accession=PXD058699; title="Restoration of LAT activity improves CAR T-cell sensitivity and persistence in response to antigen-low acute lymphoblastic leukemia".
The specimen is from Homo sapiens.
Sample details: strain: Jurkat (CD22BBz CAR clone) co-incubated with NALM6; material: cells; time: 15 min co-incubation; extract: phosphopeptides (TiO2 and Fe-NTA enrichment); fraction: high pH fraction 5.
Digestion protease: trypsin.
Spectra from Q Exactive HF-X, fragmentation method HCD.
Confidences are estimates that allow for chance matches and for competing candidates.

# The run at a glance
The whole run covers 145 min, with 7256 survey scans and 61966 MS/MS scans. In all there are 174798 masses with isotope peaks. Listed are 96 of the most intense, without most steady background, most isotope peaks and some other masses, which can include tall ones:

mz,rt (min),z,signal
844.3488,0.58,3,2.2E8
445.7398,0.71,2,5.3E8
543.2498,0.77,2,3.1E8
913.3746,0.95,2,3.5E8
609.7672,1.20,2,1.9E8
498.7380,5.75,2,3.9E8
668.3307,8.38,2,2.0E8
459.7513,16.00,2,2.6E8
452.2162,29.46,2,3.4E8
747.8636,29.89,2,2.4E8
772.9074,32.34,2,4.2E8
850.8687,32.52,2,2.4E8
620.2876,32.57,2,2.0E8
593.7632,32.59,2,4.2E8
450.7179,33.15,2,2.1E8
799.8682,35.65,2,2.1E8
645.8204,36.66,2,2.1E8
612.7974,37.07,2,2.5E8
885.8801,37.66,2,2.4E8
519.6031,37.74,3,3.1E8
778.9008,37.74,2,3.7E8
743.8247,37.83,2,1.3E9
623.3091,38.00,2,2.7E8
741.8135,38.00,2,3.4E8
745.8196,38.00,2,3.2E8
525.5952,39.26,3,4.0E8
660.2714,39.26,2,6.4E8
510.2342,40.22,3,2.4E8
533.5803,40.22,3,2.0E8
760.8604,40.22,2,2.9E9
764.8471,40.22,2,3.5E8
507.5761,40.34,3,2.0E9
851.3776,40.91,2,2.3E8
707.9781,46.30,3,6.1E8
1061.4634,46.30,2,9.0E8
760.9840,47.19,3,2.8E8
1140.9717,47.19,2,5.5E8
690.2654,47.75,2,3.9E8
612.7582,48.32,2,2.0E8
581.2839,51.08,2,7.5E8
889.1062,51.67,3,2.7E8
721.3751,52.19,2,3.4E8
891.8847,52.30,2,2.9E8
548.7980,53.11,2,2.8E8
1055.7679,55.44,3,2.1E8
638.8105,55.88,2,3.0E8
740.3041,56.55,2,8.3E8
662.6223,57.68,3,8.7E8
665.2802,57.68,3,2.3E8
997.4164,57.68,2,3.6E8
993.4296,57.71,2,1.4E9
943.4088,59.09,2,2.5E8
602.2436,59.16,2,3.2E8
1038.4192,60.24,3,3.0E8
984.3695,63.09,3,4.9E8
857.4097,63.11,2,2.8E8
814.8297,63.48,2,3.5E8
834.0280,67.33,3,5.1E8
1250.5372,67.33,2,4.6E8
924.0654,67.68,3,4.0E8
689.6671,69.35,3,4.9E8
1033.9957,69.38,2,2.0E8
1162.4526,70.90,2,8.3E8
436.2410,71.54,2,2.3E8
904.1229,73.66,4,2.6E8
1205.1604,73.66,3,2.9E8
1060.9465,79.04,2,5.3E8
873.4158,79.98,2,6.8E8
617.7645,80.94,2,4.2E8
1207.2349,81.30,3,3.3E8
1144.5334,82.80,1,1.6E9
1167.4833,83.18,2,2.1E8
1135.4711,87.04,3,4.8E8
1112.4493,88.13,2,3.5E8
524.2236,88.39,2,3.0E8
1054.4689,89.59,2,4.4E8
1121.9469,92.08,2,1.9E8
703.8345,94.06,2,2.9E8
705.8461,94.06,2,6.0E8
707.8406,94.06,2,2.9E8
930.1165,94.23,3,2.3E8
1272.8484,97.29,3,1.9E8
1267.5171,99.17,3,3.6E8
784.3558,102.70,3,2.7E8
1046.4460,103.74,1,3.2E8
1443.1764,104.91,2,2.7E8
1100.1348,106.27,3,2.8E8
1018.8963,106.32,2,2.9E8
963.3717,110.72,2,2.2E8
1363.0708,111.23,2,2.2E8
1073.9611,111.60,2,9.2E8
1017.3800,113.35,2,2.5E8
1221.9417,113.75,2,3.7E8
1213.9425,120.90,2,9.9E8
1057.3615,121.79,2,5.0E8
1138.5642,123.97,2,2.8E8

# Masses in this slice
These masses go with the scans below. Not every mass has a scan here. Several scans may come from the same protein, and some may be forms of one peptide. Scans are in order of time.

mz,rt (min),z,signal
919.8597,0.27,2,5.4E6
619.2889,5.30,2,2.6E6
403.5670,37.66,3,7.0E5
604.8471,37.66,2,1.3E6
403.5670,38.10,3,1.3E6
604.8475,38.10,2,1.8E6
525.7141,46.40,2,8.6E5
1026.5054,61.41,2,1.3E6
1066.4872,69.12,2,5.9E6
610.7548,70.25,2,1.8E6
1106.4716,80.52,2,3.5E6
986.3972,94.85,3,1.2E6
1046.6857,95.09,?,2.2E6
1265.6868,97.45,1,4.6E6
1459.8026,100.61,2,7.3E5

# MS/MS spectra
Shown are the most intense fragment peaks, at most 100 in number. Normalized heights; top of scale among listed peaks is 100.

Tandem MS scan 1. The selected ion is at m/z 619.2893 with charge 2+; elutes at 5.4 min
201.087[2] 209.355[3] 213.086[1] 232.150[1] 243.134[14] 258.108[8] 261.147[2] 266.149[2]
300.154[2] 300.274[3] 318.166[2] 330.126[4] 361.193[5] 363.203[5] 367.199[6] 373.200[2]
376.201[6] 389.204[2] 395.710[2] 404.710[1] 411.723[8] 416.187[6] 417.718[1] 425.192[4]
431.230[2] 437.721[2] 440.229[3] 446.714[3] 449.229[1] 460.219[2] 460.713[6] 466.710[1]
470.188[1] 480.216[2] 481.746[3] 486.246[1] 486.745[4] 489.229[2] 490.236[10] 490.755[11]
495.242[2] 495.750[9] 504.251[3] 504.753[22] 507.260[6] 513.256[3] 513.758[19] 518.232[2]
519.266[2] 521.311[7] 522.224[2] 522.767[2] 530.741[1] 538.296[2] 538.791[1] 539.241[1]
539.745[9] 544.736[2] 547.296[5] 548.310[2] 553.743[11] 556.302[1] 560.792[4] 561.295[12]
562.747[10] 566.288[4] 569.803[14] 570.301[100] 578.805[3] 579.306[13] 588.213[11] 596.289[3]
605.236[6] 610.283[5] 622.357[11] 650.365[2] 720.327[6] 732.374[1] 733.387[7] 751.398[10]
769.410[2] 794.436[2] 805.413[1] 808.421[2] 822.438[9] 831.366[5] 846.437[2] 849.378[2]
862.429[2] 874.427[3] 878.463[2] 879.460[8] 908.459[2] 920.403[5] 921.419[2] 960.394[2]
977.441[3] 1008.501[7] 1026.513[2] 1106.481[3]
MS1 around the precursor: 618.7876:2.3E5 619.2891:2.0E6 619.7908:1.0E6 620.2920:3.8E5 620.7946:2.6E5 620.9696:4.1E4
Peptide: R[+6.0201]S[+79.9663]EEK[+4.0251]EAGEI
Posterior probability: 99%
Competing matches: n/a
Protein: Putative RNA-binding protein Luc7-like 1 (LUC7L, Q9NQ29)
Peaks accounted for: [(201.087, "internal EA"), (232.150, "b2-H3PO4"), (243.134, "y2-H2O"), (258.108, "internal EAG"), (261.147, "y2"), (300.154, "y3-H2O"), (318.166, "y3"), (330.126, "b2"), (361.193, "b3-H3PO4"), (376.201, "b6-H3PO4^2"), (389.204, "y4"), (411.723, "b7-H3PO4^2"), (416.187, "b6-H2O^2"), (425.192, "b6^2"), (440.229, "b8-H3PO4^2"), (460.713, "b7^2"), (480.216, "b8-H2O^2"), (489.229, "b8^2"), (490.236, "b4-H3PO4"), (504.753, "b9-H3PO4^2"), (544.736, "b9-H2O^2"), (553.743, "b9^2"), (570.301, "prec-H3PO4^2"), (588.213, "b4"), (610.283, "prec-H2O^2"), (622.357, "b5-H3PO4"), (650.365, "y6"), (720.327, "b5"), (751.398, "b6-H3PO4"), (822.438, "b7-H3PO4"), (831.366, "b6-H2O"), (849.378, "b6"), (879.460, "b8-H3PO4"), (908.459, "y8"), (920.403, "b7"), (960.394, "b8-NH3"), (977.441, "b8"), (1008.501, "b9-H3PO4"), (1106.481, "b9")]

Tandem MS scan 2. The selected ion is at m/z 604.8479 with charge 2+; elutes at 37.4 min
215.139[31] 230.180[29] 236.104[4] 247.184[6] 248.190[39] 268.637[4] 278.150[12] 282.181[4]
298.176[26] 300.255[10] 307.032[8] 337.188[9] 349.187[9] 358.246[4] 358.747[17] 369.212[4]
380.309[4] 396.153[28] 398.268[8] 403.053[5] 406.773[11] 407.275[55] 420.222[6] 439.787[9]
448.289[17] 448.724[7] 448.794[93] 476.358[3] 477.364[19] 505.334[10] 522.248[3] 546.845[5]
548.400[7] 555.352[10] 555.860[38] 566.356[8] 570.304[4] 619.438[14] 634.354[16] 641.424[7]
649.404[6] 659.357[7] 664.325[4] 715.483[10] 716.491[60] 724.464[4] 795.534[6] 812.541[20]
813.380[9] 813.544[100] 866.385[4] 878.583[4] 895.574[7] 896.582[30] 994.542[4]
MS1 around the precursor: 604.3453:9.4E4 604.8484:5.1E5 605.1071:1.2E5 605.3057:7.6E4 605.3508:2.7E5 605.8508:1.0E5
Peptide: TIT[+79.9663]PPAAPK[+4.0251]PK[+4.0251]
Posterior probability: 99%
Competing matches: n/a
Protein: PHD finger protein 21A (PHF21A, Q96BD5)
Peaks accounted for: [(215.139, "b2"), (230.180, "y2-H2O"), (248.190, "y2"), (298.176, "b3-H3PO4"), (337.188, "internal PPAA"), (358.747, "y7^2"), (380.309, "y3"), (396.153, "b3"), (398.268, "internal APK[+4.0251]P"), (407.275, "y8^2"), (448.794, "y9-H3PO4^2"), (477.364, "y4"), (505.334, "y10-H3PO4^2"), (548.400, "y5"), (555.860, "prec-H3PO4^2"), (566.356, "internal PPAAPK[+4.0251]"), (619.438, "y6"), (634.354, "b7-H3PO4"), (716.491, "y7"), (813.544, "y8"), (896.582, "y9-H3PO4")]

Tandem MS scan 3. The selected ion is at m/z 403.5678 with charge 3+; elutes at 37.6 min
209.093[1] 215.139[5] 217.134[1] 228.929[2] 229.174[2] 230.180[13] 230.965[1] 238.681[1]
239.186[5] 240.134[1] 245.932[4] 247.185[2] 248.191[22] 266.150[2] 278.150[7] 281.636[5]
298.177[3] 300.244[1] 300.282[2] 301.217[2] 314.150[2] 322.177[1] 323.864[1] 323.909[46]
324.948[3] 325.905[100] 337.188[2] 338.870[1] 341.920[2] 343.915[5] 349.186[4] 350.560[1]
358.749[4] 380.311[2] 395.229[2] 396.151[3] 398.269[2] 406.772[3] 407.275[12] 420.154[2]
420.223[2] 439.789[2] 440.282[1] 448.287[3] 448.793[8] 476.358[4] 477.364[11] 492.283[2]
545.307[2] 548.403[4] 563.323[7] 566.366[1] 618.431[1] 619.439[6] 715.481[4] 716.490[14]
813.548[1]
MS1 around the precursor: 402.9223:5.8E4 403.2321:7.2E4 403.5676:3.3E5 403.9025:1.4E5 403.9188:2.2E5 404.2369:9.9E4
The same neutral mass as scan 2, in a different charge state and at about the same time. Shared peaks include scan 2's y3, y4, y5, y6, y7, y7^2, y8 and y8^2.
Peptide: TIT[+79.9663]PPAAPK[+4.0251]PK[+4.0251]
Posterior probability: 99%
Competing matches: n/a
Protein: PHD finger protein 21A (PHF21A, Q96BD5)
Peaks accounted for: [(215.139, "b2"), (230.180, "y2-H2O"), (239.186, "y4^2"), (240.134, "internal PAA"), (248.191, "y2"), (266.150, "internal PPA"), (298.177, "b3-H3PO4"), (301.217, "internal APK[+4.0251]"), (337.188, "internal PPAA"), (358.749, "y7^2"), (380.311, "y3"), (395.229, "b4-H3PO4"), (396.151, "b3"), (398.269, "internal APK[+4.0251]P"), (407.275, "y8^2"), (448.793, "y9-H3PO4^2"), (477.364, "y4"), (492.283, "b5-H3PO4"), (548.403, "y5"), (563.323, "b6-H3PO4"), (619.439, "y6"), (716.490, "y7"), (813.548, "y8")]

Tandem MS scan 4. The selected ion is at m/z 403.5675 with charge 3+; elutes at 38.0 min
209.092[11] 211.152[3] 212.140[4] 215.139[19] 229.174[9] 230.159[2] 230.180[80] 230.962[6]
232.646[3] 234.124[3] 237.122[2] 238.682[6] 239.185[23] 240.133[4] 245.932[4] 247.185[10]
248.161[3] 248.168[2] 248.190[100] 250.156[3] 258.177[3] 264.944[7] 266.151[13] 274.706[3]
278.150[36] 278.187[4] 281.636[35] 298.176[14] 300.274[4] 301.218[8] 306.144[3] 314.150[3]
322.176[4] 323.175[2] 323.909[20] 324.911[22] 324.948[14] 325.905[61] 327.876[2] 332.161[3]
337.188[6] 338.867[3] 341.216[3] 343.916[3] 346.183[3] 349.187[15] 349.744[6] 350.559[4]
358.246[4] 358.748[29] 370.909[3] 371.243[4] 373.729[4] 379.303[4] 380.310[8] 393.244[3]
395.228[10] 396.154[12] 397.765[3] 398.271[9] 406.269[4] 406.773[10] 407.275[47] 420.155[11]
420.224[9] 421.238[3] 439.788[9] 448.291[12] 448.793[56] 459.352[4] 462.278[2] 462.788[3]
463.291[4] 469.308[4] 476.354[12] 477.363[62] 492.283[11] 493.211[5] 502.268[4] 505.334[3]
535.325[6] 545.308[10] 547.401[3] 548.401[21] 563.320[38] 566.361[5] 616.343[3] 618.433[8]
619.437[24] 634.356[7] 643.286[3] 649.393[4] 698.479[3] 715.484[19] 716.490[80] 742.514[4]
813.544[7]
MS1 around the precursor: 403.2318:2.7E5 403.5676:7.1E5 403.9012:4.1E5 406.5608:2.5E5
The same neutral mass as scan 2, in a different charge state. Recurring here: scan 2's y3, y4, y5, y6, y7, y7^2, y8 and y8^2.
Peptide: TIT[+79.9663]PPAAPK[+4.0251]PK[+4.0251]
Posterior probability: 99%
Competing matches: n/a
Protein: PHD finger protein 21A (PHF21A, Q96BD5)
Peaks accounted for: [(215.139, "b2"), (230.180, "y2-H2O"), (239.185, "y4^2"), (240.133, "internal PAA"), (248.190, "y2"), (266.151, "internal PPA"), (274.706, "y5^2"), (298.176, "b3-H3PO4"), (301.218, "internal APK[+4.0251]"), (337.188, "internal PPAA"), (358.748, "y7^2"), (370.909, "prec-H3PO4^3"), (371.243, "prec-H3PO4^3 isotope"), (380.310, "y3"), (395.228, "b4-H3PO4"), (396.154, "b3"), (398.271, "internal APK[+4.0251]P"), (407.275, "y8^2"), (448.793, "y9-H3PO4^2"), (459.352, "y4-H2O"), (469.308, "internal PAAPK[+4.0251]"), (477.363, "y4"), (492.283, "b5-H3PO4"), (493.211, "b4"), (505.334, "y10-H3PO4^2"), (548.401, "y5"), (563.320, "b6-H3PO4"), (566.361, "internal PPAAPK[+4.0251]"), (619.437, "y6"), (634.356, "b7-H3PO4"), (643.286, "b6-H2O"), (716.490, "y7"), (813.544, "y8")]

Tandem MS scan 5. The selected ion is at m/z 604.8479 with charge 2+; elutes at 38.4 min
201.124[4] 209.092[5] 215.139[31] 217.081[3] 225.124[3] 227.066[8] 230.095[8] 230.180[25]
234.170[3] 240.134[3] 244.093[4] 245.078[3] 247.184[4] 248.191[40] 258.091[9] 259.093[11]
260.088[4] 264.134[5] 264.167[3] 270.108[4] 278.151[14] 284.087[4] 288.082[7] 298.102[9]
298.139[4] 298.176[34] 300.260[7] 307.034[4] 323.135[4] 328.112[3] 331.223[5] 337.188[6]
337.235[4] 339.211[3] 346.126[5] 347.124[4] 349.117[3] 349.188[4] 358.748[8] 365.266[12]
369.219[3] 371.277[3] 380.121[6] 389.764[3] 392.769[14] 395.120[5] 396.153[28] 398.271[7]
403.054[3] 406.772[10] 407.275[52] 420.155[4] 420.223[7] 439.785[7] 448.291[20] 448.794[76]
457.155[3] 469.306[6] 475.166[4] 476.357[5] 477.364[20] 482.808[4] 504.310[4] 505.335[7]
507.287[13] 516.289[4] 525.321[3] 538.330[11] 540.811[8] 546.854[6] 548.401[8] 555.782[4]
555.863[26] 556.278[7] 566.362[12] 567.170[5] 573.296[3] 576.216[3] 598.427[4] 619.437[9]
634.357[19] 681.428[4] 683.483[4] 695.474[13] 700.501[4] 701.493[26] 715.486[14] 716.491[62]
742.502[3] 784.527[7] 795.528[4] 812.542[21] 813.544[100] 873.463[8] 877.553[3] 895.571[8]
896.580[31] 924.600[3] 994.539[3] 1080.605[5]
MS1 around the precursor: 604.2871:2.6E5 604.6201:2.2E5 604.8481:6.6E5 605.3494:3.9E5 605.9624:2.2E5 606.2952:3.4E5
The same precursor as scan 2. Shared peaks include scan 2's y2, y4, y5, y6, y7, y7^2, y8 and y8^2.
Peptide: TIT[+79.9663]PPAAPK[+4.0251]PK[+4.0251]
Posterior probability: 99%
Competing matches: n/a
Protein: PHD finger protein 21A (PHF21A, Q96BD5)
Peaks accounted for: [(215.139, "b2"), (230.180, "y2-H2O"), (240.134, "internal PAA"), (248.191, "y2"), (298.176, "b3-H3PO4"), (337.188, "internal PPAA"), (358.748, "y7^2"), (396.153, "b3"), (398.271, "internal APK[+4.0251]P"), (407.275, "y8^2"), (448.794, "y9-H3PO4^2"), (469.306, "internal PAAPK[+4.0251]"), (477.364, "y4"), (505.335, "y10-H3PO4^2"), (548.401, "y5"), (555.863, "prec-H3PO4^2"), (566.362, "internal PPAAPK[+4.0251]"), (619.437, "y6"), (634.357, "b7-H3PO4"), (716.491, "y7"), (813.544, "y8"), (896.580, "y9-H3PO4")]

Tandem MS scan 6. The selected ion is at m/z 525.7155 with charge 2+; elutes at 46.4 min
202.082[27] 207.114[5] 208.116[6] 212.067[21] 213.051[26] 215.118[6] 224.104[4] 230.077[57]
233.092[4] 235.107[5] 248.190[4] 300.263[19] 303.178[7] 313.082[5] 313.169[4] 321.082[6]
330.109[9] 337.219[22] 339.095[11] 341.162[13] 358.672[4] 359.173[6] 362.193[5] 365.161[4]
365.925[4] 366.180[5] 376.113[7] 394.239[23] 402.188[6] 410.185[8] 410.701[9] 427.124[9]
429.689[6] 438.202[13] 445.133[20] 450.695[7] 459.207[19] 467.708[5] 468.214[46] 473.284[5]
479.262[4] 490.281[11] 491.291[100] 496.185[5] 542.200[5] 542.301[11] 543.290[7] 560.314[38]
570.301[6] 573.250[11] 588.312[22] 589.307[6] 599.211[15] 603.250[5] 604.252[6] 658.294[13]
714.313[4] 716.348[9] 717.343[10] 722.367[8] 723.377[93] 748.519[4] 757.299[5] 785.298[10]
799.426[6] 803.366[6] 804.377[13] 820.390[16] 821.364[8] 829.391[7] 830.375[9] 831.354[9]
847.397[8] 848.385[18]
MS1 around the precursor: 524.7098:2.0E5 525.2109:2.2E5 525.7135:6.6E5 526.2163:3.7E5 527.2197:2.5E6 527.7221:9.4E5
Peptide: DNYS[+79.9663]PGWK[+4.0251]
Posterior probability: 99%
Competing matches: n/a
Protein: Bifunctional glutamate/proline--tRNA ligase (EPRS1, P07814)
Peaks accounted for: [(202.082, "a2"), (212.067, "b2-H2O"), (213.051, "b2-NH3"), (230.077, "b2"), (337.219, "y2"), (341.162, "internal PGW"), (362.193, "y6-H3PO4^2"), (376.113, "b3-NH3"), (394.239, "y3"), (473.284, "y4-H2O"), (491.291, "y4"), (560.314, "y5-H3PO4"), (658.294, "y5"), (723.377, "y6-H3PO4"), (821.364, "y6")]

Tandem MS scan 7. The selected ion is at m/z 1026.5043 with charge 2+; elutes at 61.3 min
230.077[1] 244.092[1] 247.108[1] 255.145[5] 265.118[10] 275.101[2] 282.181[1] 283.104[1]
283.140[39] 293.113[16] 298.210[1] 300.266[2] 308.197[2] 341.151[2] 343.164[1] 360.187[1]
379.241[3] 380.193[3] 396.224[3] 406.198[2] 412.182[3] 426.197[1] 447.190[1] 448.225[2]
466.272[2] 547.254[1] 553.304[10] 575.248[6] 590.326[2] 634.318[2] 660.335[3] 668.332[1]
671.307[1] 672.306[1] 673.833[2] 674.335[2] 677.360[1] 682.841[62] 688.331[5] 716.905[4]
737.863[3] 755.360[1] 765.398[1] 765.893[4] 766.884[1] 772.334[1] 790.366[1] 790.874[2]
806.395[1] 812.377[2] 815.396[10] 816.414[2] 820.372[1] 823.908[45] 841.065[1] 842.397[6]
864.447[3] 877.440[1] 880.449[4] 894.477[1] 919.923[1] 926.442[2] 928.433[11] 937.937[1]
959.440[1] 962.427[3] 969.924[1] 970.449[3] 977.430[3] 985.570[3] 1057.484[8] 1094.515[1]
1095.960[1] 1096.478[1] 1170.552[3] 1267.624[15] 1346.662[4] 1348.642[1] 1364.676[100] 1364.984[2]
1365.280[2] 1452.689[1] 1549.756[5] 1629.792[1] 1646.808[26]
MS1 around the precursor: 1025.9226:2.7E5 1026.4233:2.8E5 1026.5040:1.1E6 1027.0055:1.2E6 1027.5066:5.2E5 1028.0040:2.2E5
Peptide: EYIPGQPPLSQSSDSSPTR[+6.0201]
Posterior probability: 99%
Competing matches: n/a
Protein: Bifunctional glutamate/proline--tRNA ligase (EPRS1, P07814)
Peaks accounted for: [(265.118, "a2"), (275.101, "b2-H2O"), (283.140, "internal PGQ"), (293.113, "b2"), (308.197, "internal PPL"), (379.241, "y3"), (380.193, "internal PGQP"), (396.224, "internal IPGQ"), (406.198, "b3"), (466.272, "y4"), (553.304, "y5"), (590.326, "internal PGQPPL"), (634.318, "y12^2"), (660.335, "a6"), (668.332, "y6"), (671.307, "b6-NH3"), (673.833, "y13-H2O^2"), (674.335, "y13-NH3^2"), (682.841, "y13^2"), (688.331, "b6"), (737.863, "y14-H2O^2"), (755.360, "y7"), (815.396, "y16-NH3^2"), (823.908, "y16^2"), (842.397, "y8"), (880.449, "y17^2"), (970.449, "y9"), (1057.484, "y10"), (1267.624, "y12"), (1346.662, "y13-H2O"), (1364.676, "y13"), (1549.756, "y15"), (1629.792, "y16-NH3"), (1646.808, "y16")]

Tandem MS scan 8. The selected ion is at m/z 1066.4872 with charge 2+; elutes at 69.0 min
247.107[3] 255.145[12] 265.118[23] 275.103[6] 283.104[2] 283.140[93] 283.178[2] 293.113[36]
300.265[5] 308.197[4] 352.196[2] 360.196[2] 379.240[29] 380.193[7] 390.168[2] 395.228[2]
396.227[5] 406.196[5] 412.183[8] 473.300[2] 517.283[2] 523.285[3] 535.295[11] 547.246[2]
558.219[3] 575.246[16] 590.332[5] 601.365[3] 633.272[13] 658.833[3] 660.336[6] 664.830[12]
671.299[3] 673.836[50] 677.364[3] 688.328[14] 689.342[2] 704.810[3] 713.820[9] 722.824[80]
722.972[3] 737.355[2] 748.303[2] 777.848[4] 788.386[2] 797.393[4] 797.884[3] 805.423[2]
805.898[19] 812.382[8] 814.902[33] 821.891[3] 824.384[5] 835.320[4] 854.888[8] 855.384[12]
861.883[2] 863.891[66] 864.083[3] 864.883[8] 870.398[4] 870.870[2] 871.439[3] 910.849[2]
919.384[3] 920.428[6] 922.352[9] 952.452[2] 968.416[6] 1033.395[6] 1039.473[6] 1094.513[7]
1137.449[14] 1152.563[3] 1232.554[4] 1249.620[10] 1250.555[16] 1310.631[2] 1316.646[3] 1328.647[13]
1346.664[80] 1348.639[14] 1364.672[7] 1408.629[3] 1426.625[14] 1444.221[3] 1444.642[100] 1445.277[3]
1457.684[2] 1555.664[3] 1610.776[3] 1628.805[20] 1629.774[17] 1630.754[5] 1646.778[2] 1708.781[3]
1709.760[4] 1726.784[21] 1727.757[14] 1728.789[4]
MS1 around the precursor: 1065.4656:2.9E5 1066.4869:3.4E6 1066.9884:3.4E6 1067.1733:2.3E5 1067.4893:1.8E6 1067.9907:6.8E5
Against scan 7, this peptide measures about 79.97 Da heavier. Shared peaks include that scan's b2, b3, b6 and y3. Shifted by that mass: scan 7's y5 to 633.272, y6 to 748.303, y7 to 835.320, y8 to 922.352, y10 to 1137.449.
Peptide: EYIPGQPPLSQSSDSS[+79.9663]PTR[+6.0201]
Posterior probability: 85%
Competing matches: EYIPGQPPLSQSSDS[+79.9663]SPTR[+6.0201] (15%)
These differ only in where the modification sits.
Protein: Bifunctional glutamate/proline--tRNA ligase (EPRS1, P07814)
Peaks accounted for (best match): [(265.118, "a2"), (275.103, "b2-H2O"), (283.140, "internal PGQ"), (293.113, "b2"), (308.197, "internal PPL"), (379.240, "y3"), (380.193, "internal PGQP"), (395.228, "internal PPLS"), (396.227, "internal IPGQ"), (406.196, "b3"), (523.285, "internal PPLSQ"), (535.295, "y5-H3PO4"), (590.332, "internal PGQPPL"), (633.272, "y5"), (660.336, "a6"), (671.299, "b6-NH3"), (673.836, "y13-H3PO4^2"), (688.328, "b6"), (713.820, "y13-H2O^2"), (722.824, "y13^2"), (737.355, "y7-H3PO4"), (748.303, "y6"), (777.848, "y14-H2O^2"), (814.902, "y16-H3PO4^2"), (824.384, "y8-H3PO4"), (835.320, "y7"), (854.888, "y16-H2O^2"), (855.384, "y16-NH3^2"), (863.891, "y16^2"), (871.439, "y17-H3PO4^2"), (920.428, "y17^2"), (922.352, "y8"), (952.452, "y9-H3PO4"), (1033.395, "y9-NH3"), (1039.473, "y10-H3PO4"), (1137.449, "y10"), (1152.563, "y11-H3PO4"), (1249.620, "y12-H3PO4"), (1250.555, "y11"), (1346.664, "y13-H3PO4"), (1426.625, "y13-H2O"), (1444.642, "y13"), (1555.664, "y14-NH3"), (1628.805, "y16-H3PO4"), (1708.781, "y16-H2O"), (1709.760, "y16-NH3"), (1726.784, "y16")]

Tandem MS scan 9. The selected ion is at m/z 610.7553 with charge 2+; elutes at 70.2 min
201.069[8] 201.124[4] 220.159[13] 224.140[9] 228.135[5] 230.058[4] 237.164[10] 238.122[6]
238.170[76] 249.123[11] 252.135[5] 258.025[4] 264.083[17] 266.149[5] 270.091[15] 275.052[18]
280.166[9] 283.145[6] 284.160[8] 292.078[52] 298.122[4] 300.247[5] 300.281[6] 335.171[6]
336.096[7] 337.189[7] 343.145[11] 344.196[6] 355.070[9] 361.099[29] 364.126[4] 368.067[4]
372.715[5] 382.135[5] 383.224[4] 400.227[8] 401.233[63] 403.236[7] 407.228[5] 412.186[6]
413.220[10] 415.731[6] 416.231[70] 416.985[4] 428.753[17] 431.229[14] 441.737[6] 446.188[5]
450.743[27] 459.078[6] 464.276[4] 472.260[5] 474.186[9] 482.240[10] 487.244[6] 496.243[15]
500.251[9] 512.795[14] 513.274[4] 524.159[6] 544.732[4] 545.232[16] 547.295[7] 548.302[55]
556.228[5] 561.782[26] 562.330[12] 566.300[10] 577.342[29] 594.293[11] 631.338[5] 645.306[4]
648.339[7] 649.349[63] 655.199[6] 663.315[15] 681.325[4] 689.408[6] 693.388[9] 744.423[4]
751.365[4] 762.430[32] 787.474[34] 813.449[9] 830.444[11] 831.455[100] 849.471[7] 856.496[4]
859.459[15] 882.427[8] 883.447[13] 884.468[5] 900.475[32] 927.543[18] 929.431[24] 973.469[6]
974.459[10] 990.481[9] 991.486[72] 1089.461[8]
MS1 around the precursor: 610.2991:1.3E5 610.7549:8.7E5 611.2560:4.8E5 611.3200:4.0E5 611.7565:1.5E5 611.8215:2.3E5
Peptide: MC[+57.0215]S[+79.9663]LTFYSK[+4.0251]
Posterior probability: 99%
Competing matches: n/a
Protein: Zinc finger protein 384 (ZNF384, Q8TF68)
Peaks accounted for: [(220.159, "y2-H2O"), (238.170, "y2"), (249.123, "internal TF"), (264.083, "a2"), (292.078, "b2"), (361.099, "b3-H3PO4"), (364.126, "internal S[+79.9663]LT-H2O"), (372.715, "y6-H2O^2"), (382.135, "internal S[+79.9663]LT"), (383.224, "y3-H2O"), (401.233, "y3"), (412.186, "internal TFY"), (416.231, "y7-H3PO4^2"), (459.078, "b3"), (474.186, "b4-H3PO4"), (496.243, "y8-H3PO4^2"), (545.232, "y8^2"), (548.302, "y4"), (631.338, "y5-H2O"), (649.349, "y5"), (655.199, "b5-H2O"), (744.423, "y6-H2O"), (762.430, "y6"), (831.455, "y7-H3PO4"), (929.431, "y7"), (991.486, "y8-H3PO4"), (1089.461, "y8")]

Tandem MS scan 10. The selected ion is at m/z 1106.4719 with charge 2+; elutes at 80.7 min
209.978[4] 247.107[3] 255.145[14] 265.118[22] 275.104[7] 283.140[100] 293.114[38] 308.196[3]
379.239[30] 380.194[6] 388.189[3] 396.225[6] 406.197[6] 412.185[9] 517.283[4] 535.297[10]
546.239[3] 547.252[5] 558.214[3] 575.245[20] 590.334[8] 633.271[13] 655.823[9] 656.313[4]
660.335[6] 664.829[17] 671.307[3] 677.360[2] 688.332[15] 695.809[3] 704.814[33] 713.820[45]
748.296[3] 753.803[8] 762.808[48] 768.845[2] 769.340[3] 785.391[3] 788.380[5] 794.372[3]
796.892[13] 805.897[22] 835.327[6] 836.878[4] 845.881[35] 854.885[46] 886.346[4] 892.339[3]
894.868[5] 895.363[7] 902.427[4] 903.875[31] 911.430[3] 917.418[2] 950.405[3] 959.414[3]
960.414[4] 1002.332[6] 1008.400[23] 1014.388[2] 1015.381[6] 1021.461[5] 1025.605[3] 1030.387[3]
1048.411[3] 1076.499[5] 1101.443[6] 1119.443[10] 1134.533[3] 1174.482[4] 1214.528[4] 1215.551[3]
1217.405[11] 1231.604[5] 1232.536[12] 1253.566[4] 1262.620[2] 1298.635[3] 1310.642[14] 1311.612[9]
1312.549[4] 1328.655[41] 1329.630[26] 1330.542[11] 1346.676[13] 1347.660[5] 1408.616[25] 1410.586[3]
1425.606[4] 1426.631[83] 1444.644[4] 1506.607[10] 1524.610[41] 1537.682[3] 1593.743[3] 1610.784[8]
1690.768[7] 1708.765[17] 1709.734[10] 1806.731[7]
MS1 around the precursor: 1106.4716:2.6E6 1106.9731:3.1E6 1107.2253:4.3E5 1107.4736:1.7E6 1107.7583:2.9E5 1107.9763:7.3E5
Compared with scan 8, the neutral mass is about 79.97 Da heavier. Shared peaks include scan 8's b2, b3, b6, y3, y5, y6 and y7. Shifted by that mass, divided by the ion's charge: that scan's y8 to 1002.332, y13 to 1524.610, y13^2 to 762.808, y16 to 1806.731, y16^2 to 903.875.
Peptide: EYIPGQPPLSQS[+79.9663]SDSS[+79.9663]PTR[+6.0201]
Posterior probability: 80%
Competing matches: EYIPGQPPLS[+79.9663]QSSDSS[+79.9663]PTR[+6.0201] (15%)
These differ only in where the modification sits.
Protein: Bifunctional glutamate/proline--tRNA ligase (EPRS1, P07814)
Peaks accounted for (best match): [(265.118, "a2"), (275.104, "b2-H2O"), (283.140, "internal PGQ"), (293.114, "b2"), (308.196, "internal PPL"), (379.239, "y3"), (380.194, "internal PGQP"), (388.189, "b3-H2O"), (396.225, "internal IPGQ"), (406.197, "b3"), (535.297, "y5-H3PO4"), (546.239, "y4"), (590.334, "internal PGQPPL"), (633.271, "y5"), (660.335, "a6"), (671.307, "b6-NH3"), (688.332, "b6"), (713.820, "y13-H3PO4^2"), (748.296, "y6"), (753.803, "y13-H2O^2"), (762.808, "y13^2"), (785.391, "b7"), (835.327, "y7"), (854.885, "y16-H3PO4^2"), (894.868, "y16-H2O^2"), (895.363, "y16-NH3^2"), (903.875, "y16^2"), (911.430, "y17-H3PO4^2"), (960.414, "y17^2"), (1002.332, "y8"), (1119.443, "y10-H3PO4"), (1232.536, "y11-H3PO4"), (1426.631, "y13-H3PO4"), (1506.607, "y13-H2O"), (1524.610, "y13"), (1708.765, "y16-H3PO4"), (1806.731, "y16")]

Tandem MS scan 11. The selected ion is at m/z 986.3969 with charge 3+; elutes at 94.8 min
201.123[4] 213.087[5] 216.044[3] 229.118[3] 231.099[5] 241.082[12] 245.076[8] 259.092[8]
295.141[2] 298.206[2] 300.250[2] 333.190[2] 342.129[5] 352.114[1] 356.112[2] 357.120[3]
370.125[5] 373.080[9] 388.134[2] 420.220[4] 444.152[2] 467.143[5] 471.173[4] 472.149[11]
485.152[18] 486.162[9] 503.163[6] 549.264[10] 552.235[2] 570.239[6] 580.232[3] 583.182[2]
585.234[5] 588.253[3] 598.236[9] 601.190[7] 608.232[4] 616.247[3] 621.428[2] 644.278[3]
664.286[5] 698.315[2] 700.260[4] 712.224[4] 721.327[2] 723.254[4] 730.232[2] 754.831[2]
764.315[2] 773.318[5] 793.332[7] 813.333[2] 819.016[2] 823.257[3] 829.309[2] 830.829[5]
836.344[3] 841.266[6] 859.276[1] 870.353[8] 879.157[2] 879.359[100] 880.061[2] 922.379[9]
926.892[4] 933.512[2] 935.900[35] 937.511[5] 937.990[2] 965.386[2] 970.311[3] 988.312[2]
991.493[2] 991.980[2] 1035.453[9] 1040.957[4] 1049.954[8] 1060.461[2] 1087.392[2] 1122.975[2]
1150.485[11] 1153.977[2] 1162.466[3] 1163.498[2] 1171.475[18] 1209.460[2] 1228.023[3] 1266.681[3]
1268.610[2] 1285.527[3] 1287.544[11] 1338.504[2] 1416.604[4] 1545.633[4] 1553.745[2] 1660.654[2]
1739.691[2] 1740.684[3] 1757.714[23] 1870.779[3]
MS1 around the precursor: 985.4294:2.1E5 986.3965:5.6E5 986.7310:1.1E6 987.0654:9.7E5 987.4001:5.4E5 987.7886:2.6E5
Peptide: EEEDIY[+79.9663]EVLPDEEHDLEEDESGTR
Posterior probability: 99%
Competing matches: n/a
Protein: Src kinase-associated phosphoprotein 1 (SKAP1, Q86WV1)
Peaks accounted for: [(201.123, "internal DI-CO"), (213.087, "internal PD"), (216.044, "immonium Y(ph)"), (229.118, "internal DI"), (231.099, "a2"), (241.082, "b2-H2O"), (245.076, "internal ED"), (259.092, "b2"), (333.190, "y3"), (342.129, "internal PDE"), (357.120, "internal IY[+79.9663]"), (370.125, "b3-H2O"), (373.080, "internal Y[+79.9663]E"), (388.134, "b3"), (420.220, "y4"), (471.173, "internal PDEE"), (472.149, "internal DIY[+79.9663]"), (485.152, "b4-H2O"), (486.162, "internal IY[+79.9663]E"), (503.163, "b4"), (549.264, "y5"), (585.234, "internal IY[+79.9663]EV"), (588.253, "a5"), (598.236, "b5-H2O"), (601.190, "internal EDIY[+79.9663]"), (608.232, "internal PDEEH"), (616.247, "b5"), (644.278, "y11^2"), (664.286, "y6"), (723.254, "internal PDEEHD"), (764.315, "y13-H2O^2"), (773.318, "y13^2"), (793.332, "y7"), (830.829, "y14^2"), (841.266, "b6-H2O"), (859.276, "b6"), (870.353, "y15-H2O^2"), (879.359, "y15^2"), (922.379, "y8"), (926.892, "y16-H2O^2"), (935.900, "y16^2"), (970.311, "b7-H2O"), (988.312, "b7"), (1035.453, "y9"), (1040.957, "y18-H2O^2"), (1049.954, "y18^2"), (1087.392, "b8"), (1150.485, "y10"), (1162.466, "y19-H2O^2"), (1171.475, "y19^2"), (1228.023, "y20^2"), (1285.527, "y21^2"), (1287.544, "y11"), (1416.604, "y12"), (1545.633, "y13"), (1660.654, "y14"), (1739.691, "y15-H2O"), (1740.684, "y15-NH3"), (1757.714, "y15"), (1870.779, "y16")]

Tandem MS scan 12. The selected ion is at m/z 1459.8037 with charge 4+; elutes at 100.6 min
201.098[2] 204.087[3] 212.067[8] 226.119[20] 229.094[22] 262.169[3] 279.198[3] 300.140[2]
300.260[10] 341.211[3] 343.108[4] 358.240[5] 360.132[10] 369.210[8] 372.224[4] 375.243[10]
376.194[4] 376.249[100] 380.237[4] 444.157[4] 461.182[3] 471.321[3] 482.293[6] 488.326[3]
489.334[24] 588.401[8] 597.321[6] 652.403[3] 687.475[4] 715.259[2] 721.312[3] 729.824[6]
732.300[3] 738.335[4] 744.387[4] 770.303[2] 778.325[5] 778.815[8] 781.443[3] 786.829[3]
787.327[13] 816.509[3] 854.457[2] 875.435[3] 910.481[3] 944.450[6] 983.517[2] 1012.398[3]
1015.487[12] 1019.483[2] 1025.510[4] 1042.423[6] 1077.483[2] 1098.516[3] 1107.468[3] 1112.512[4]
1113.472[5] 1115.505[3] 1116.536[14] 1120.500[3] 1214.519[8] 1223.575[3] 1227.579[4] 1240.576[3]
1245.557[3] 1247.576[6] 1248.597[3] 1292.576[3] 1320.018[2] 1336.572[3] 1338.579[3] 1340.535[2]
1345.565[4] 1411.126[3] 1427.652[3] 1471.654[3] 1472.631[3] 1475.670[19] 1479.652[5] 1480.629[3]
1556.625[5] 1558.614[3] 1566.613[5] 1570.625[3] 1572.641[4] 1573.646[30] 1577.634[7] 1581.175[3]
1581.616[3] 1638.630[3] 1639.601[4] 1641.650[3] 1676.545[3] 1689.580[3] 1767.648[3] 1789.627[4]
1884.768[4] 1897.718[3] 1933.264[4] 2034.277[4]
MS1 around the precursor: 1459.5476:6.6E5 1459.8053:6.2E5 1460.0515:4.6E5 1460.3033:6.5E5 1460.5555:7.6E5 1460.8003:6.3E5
Peptide: unidentified

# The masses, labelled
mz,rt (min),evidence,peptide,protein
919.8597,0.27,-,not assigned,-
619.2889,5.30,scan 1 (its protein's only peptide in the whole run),R[+6.0201]S[+79.9663]EEK[+4.0251]EAGEI,LUC7L (rests on one peptide)
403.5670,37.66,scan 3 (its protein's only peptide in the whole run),TIT[+79.9663]PPAAPK[+4.0251]PK[+4.0251],PHF21A (rests on one peptide)
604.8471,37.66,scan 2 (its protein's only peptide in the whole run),TIT[+79.9663]PPAAPK[+4.0251]PK[+4.0251],PHF21A (rests on one peptide)
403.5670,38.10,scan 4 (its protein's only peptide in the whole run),TIT[+79.9663]PPAAPK[+4.0251]PK[+4.0251],PHF21A (rests on one peptide)
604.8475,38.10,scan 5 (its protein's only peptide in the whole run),TIT[+79.9663]PPAAPK[+4.0251]PK[+4.0251],PHF21A (rests on one peptide)
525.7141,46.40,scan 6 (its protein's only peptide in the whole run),DNYS[+79.9663]PGWK[+4.0251],EPRS1 (rests on one peptide)
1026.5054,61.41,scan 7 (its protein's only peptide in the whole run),EYIPGQPPLSQSSDSSPTR[+6.0201],EPRS1 (rests on one peptide)
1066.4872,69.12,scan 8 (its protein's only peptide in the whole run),EYIPGQPPLSQSSDSS[+79.9663]PTR[+6.0201] (site uncertain),EPRS1 (rests on one peptide)
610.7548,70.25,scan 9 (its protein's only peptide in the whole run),MC[+57.0215]S[+79.9663]LTFYSK[+4.0251],ZNF384 (rests on one peptide)
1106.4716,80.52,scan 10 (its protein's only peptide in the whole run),EYIPGQPPLSQS[+79.9663]SDSS[+79.9663]PTR[+6.0201] (site uncertain),EPRS1 (rests on one peptide)
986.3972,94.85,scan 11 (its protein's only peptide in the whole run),EEEDIY[+79.9663]EVLPDEEHDLEEDESGTR,SKAP1 (rests on one peptide)
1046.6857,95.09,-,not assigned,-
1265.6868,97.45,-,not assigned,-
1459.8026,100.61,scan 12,not assigned,-

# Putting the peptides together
- Scans 6, 7, 8 and 10: 2 peptides of Bifunctional glutamate/proline--tRNA ligase (EPRS1, P07814). These scans cover residues 871-889 and 1347-1354 of its 1512 residues.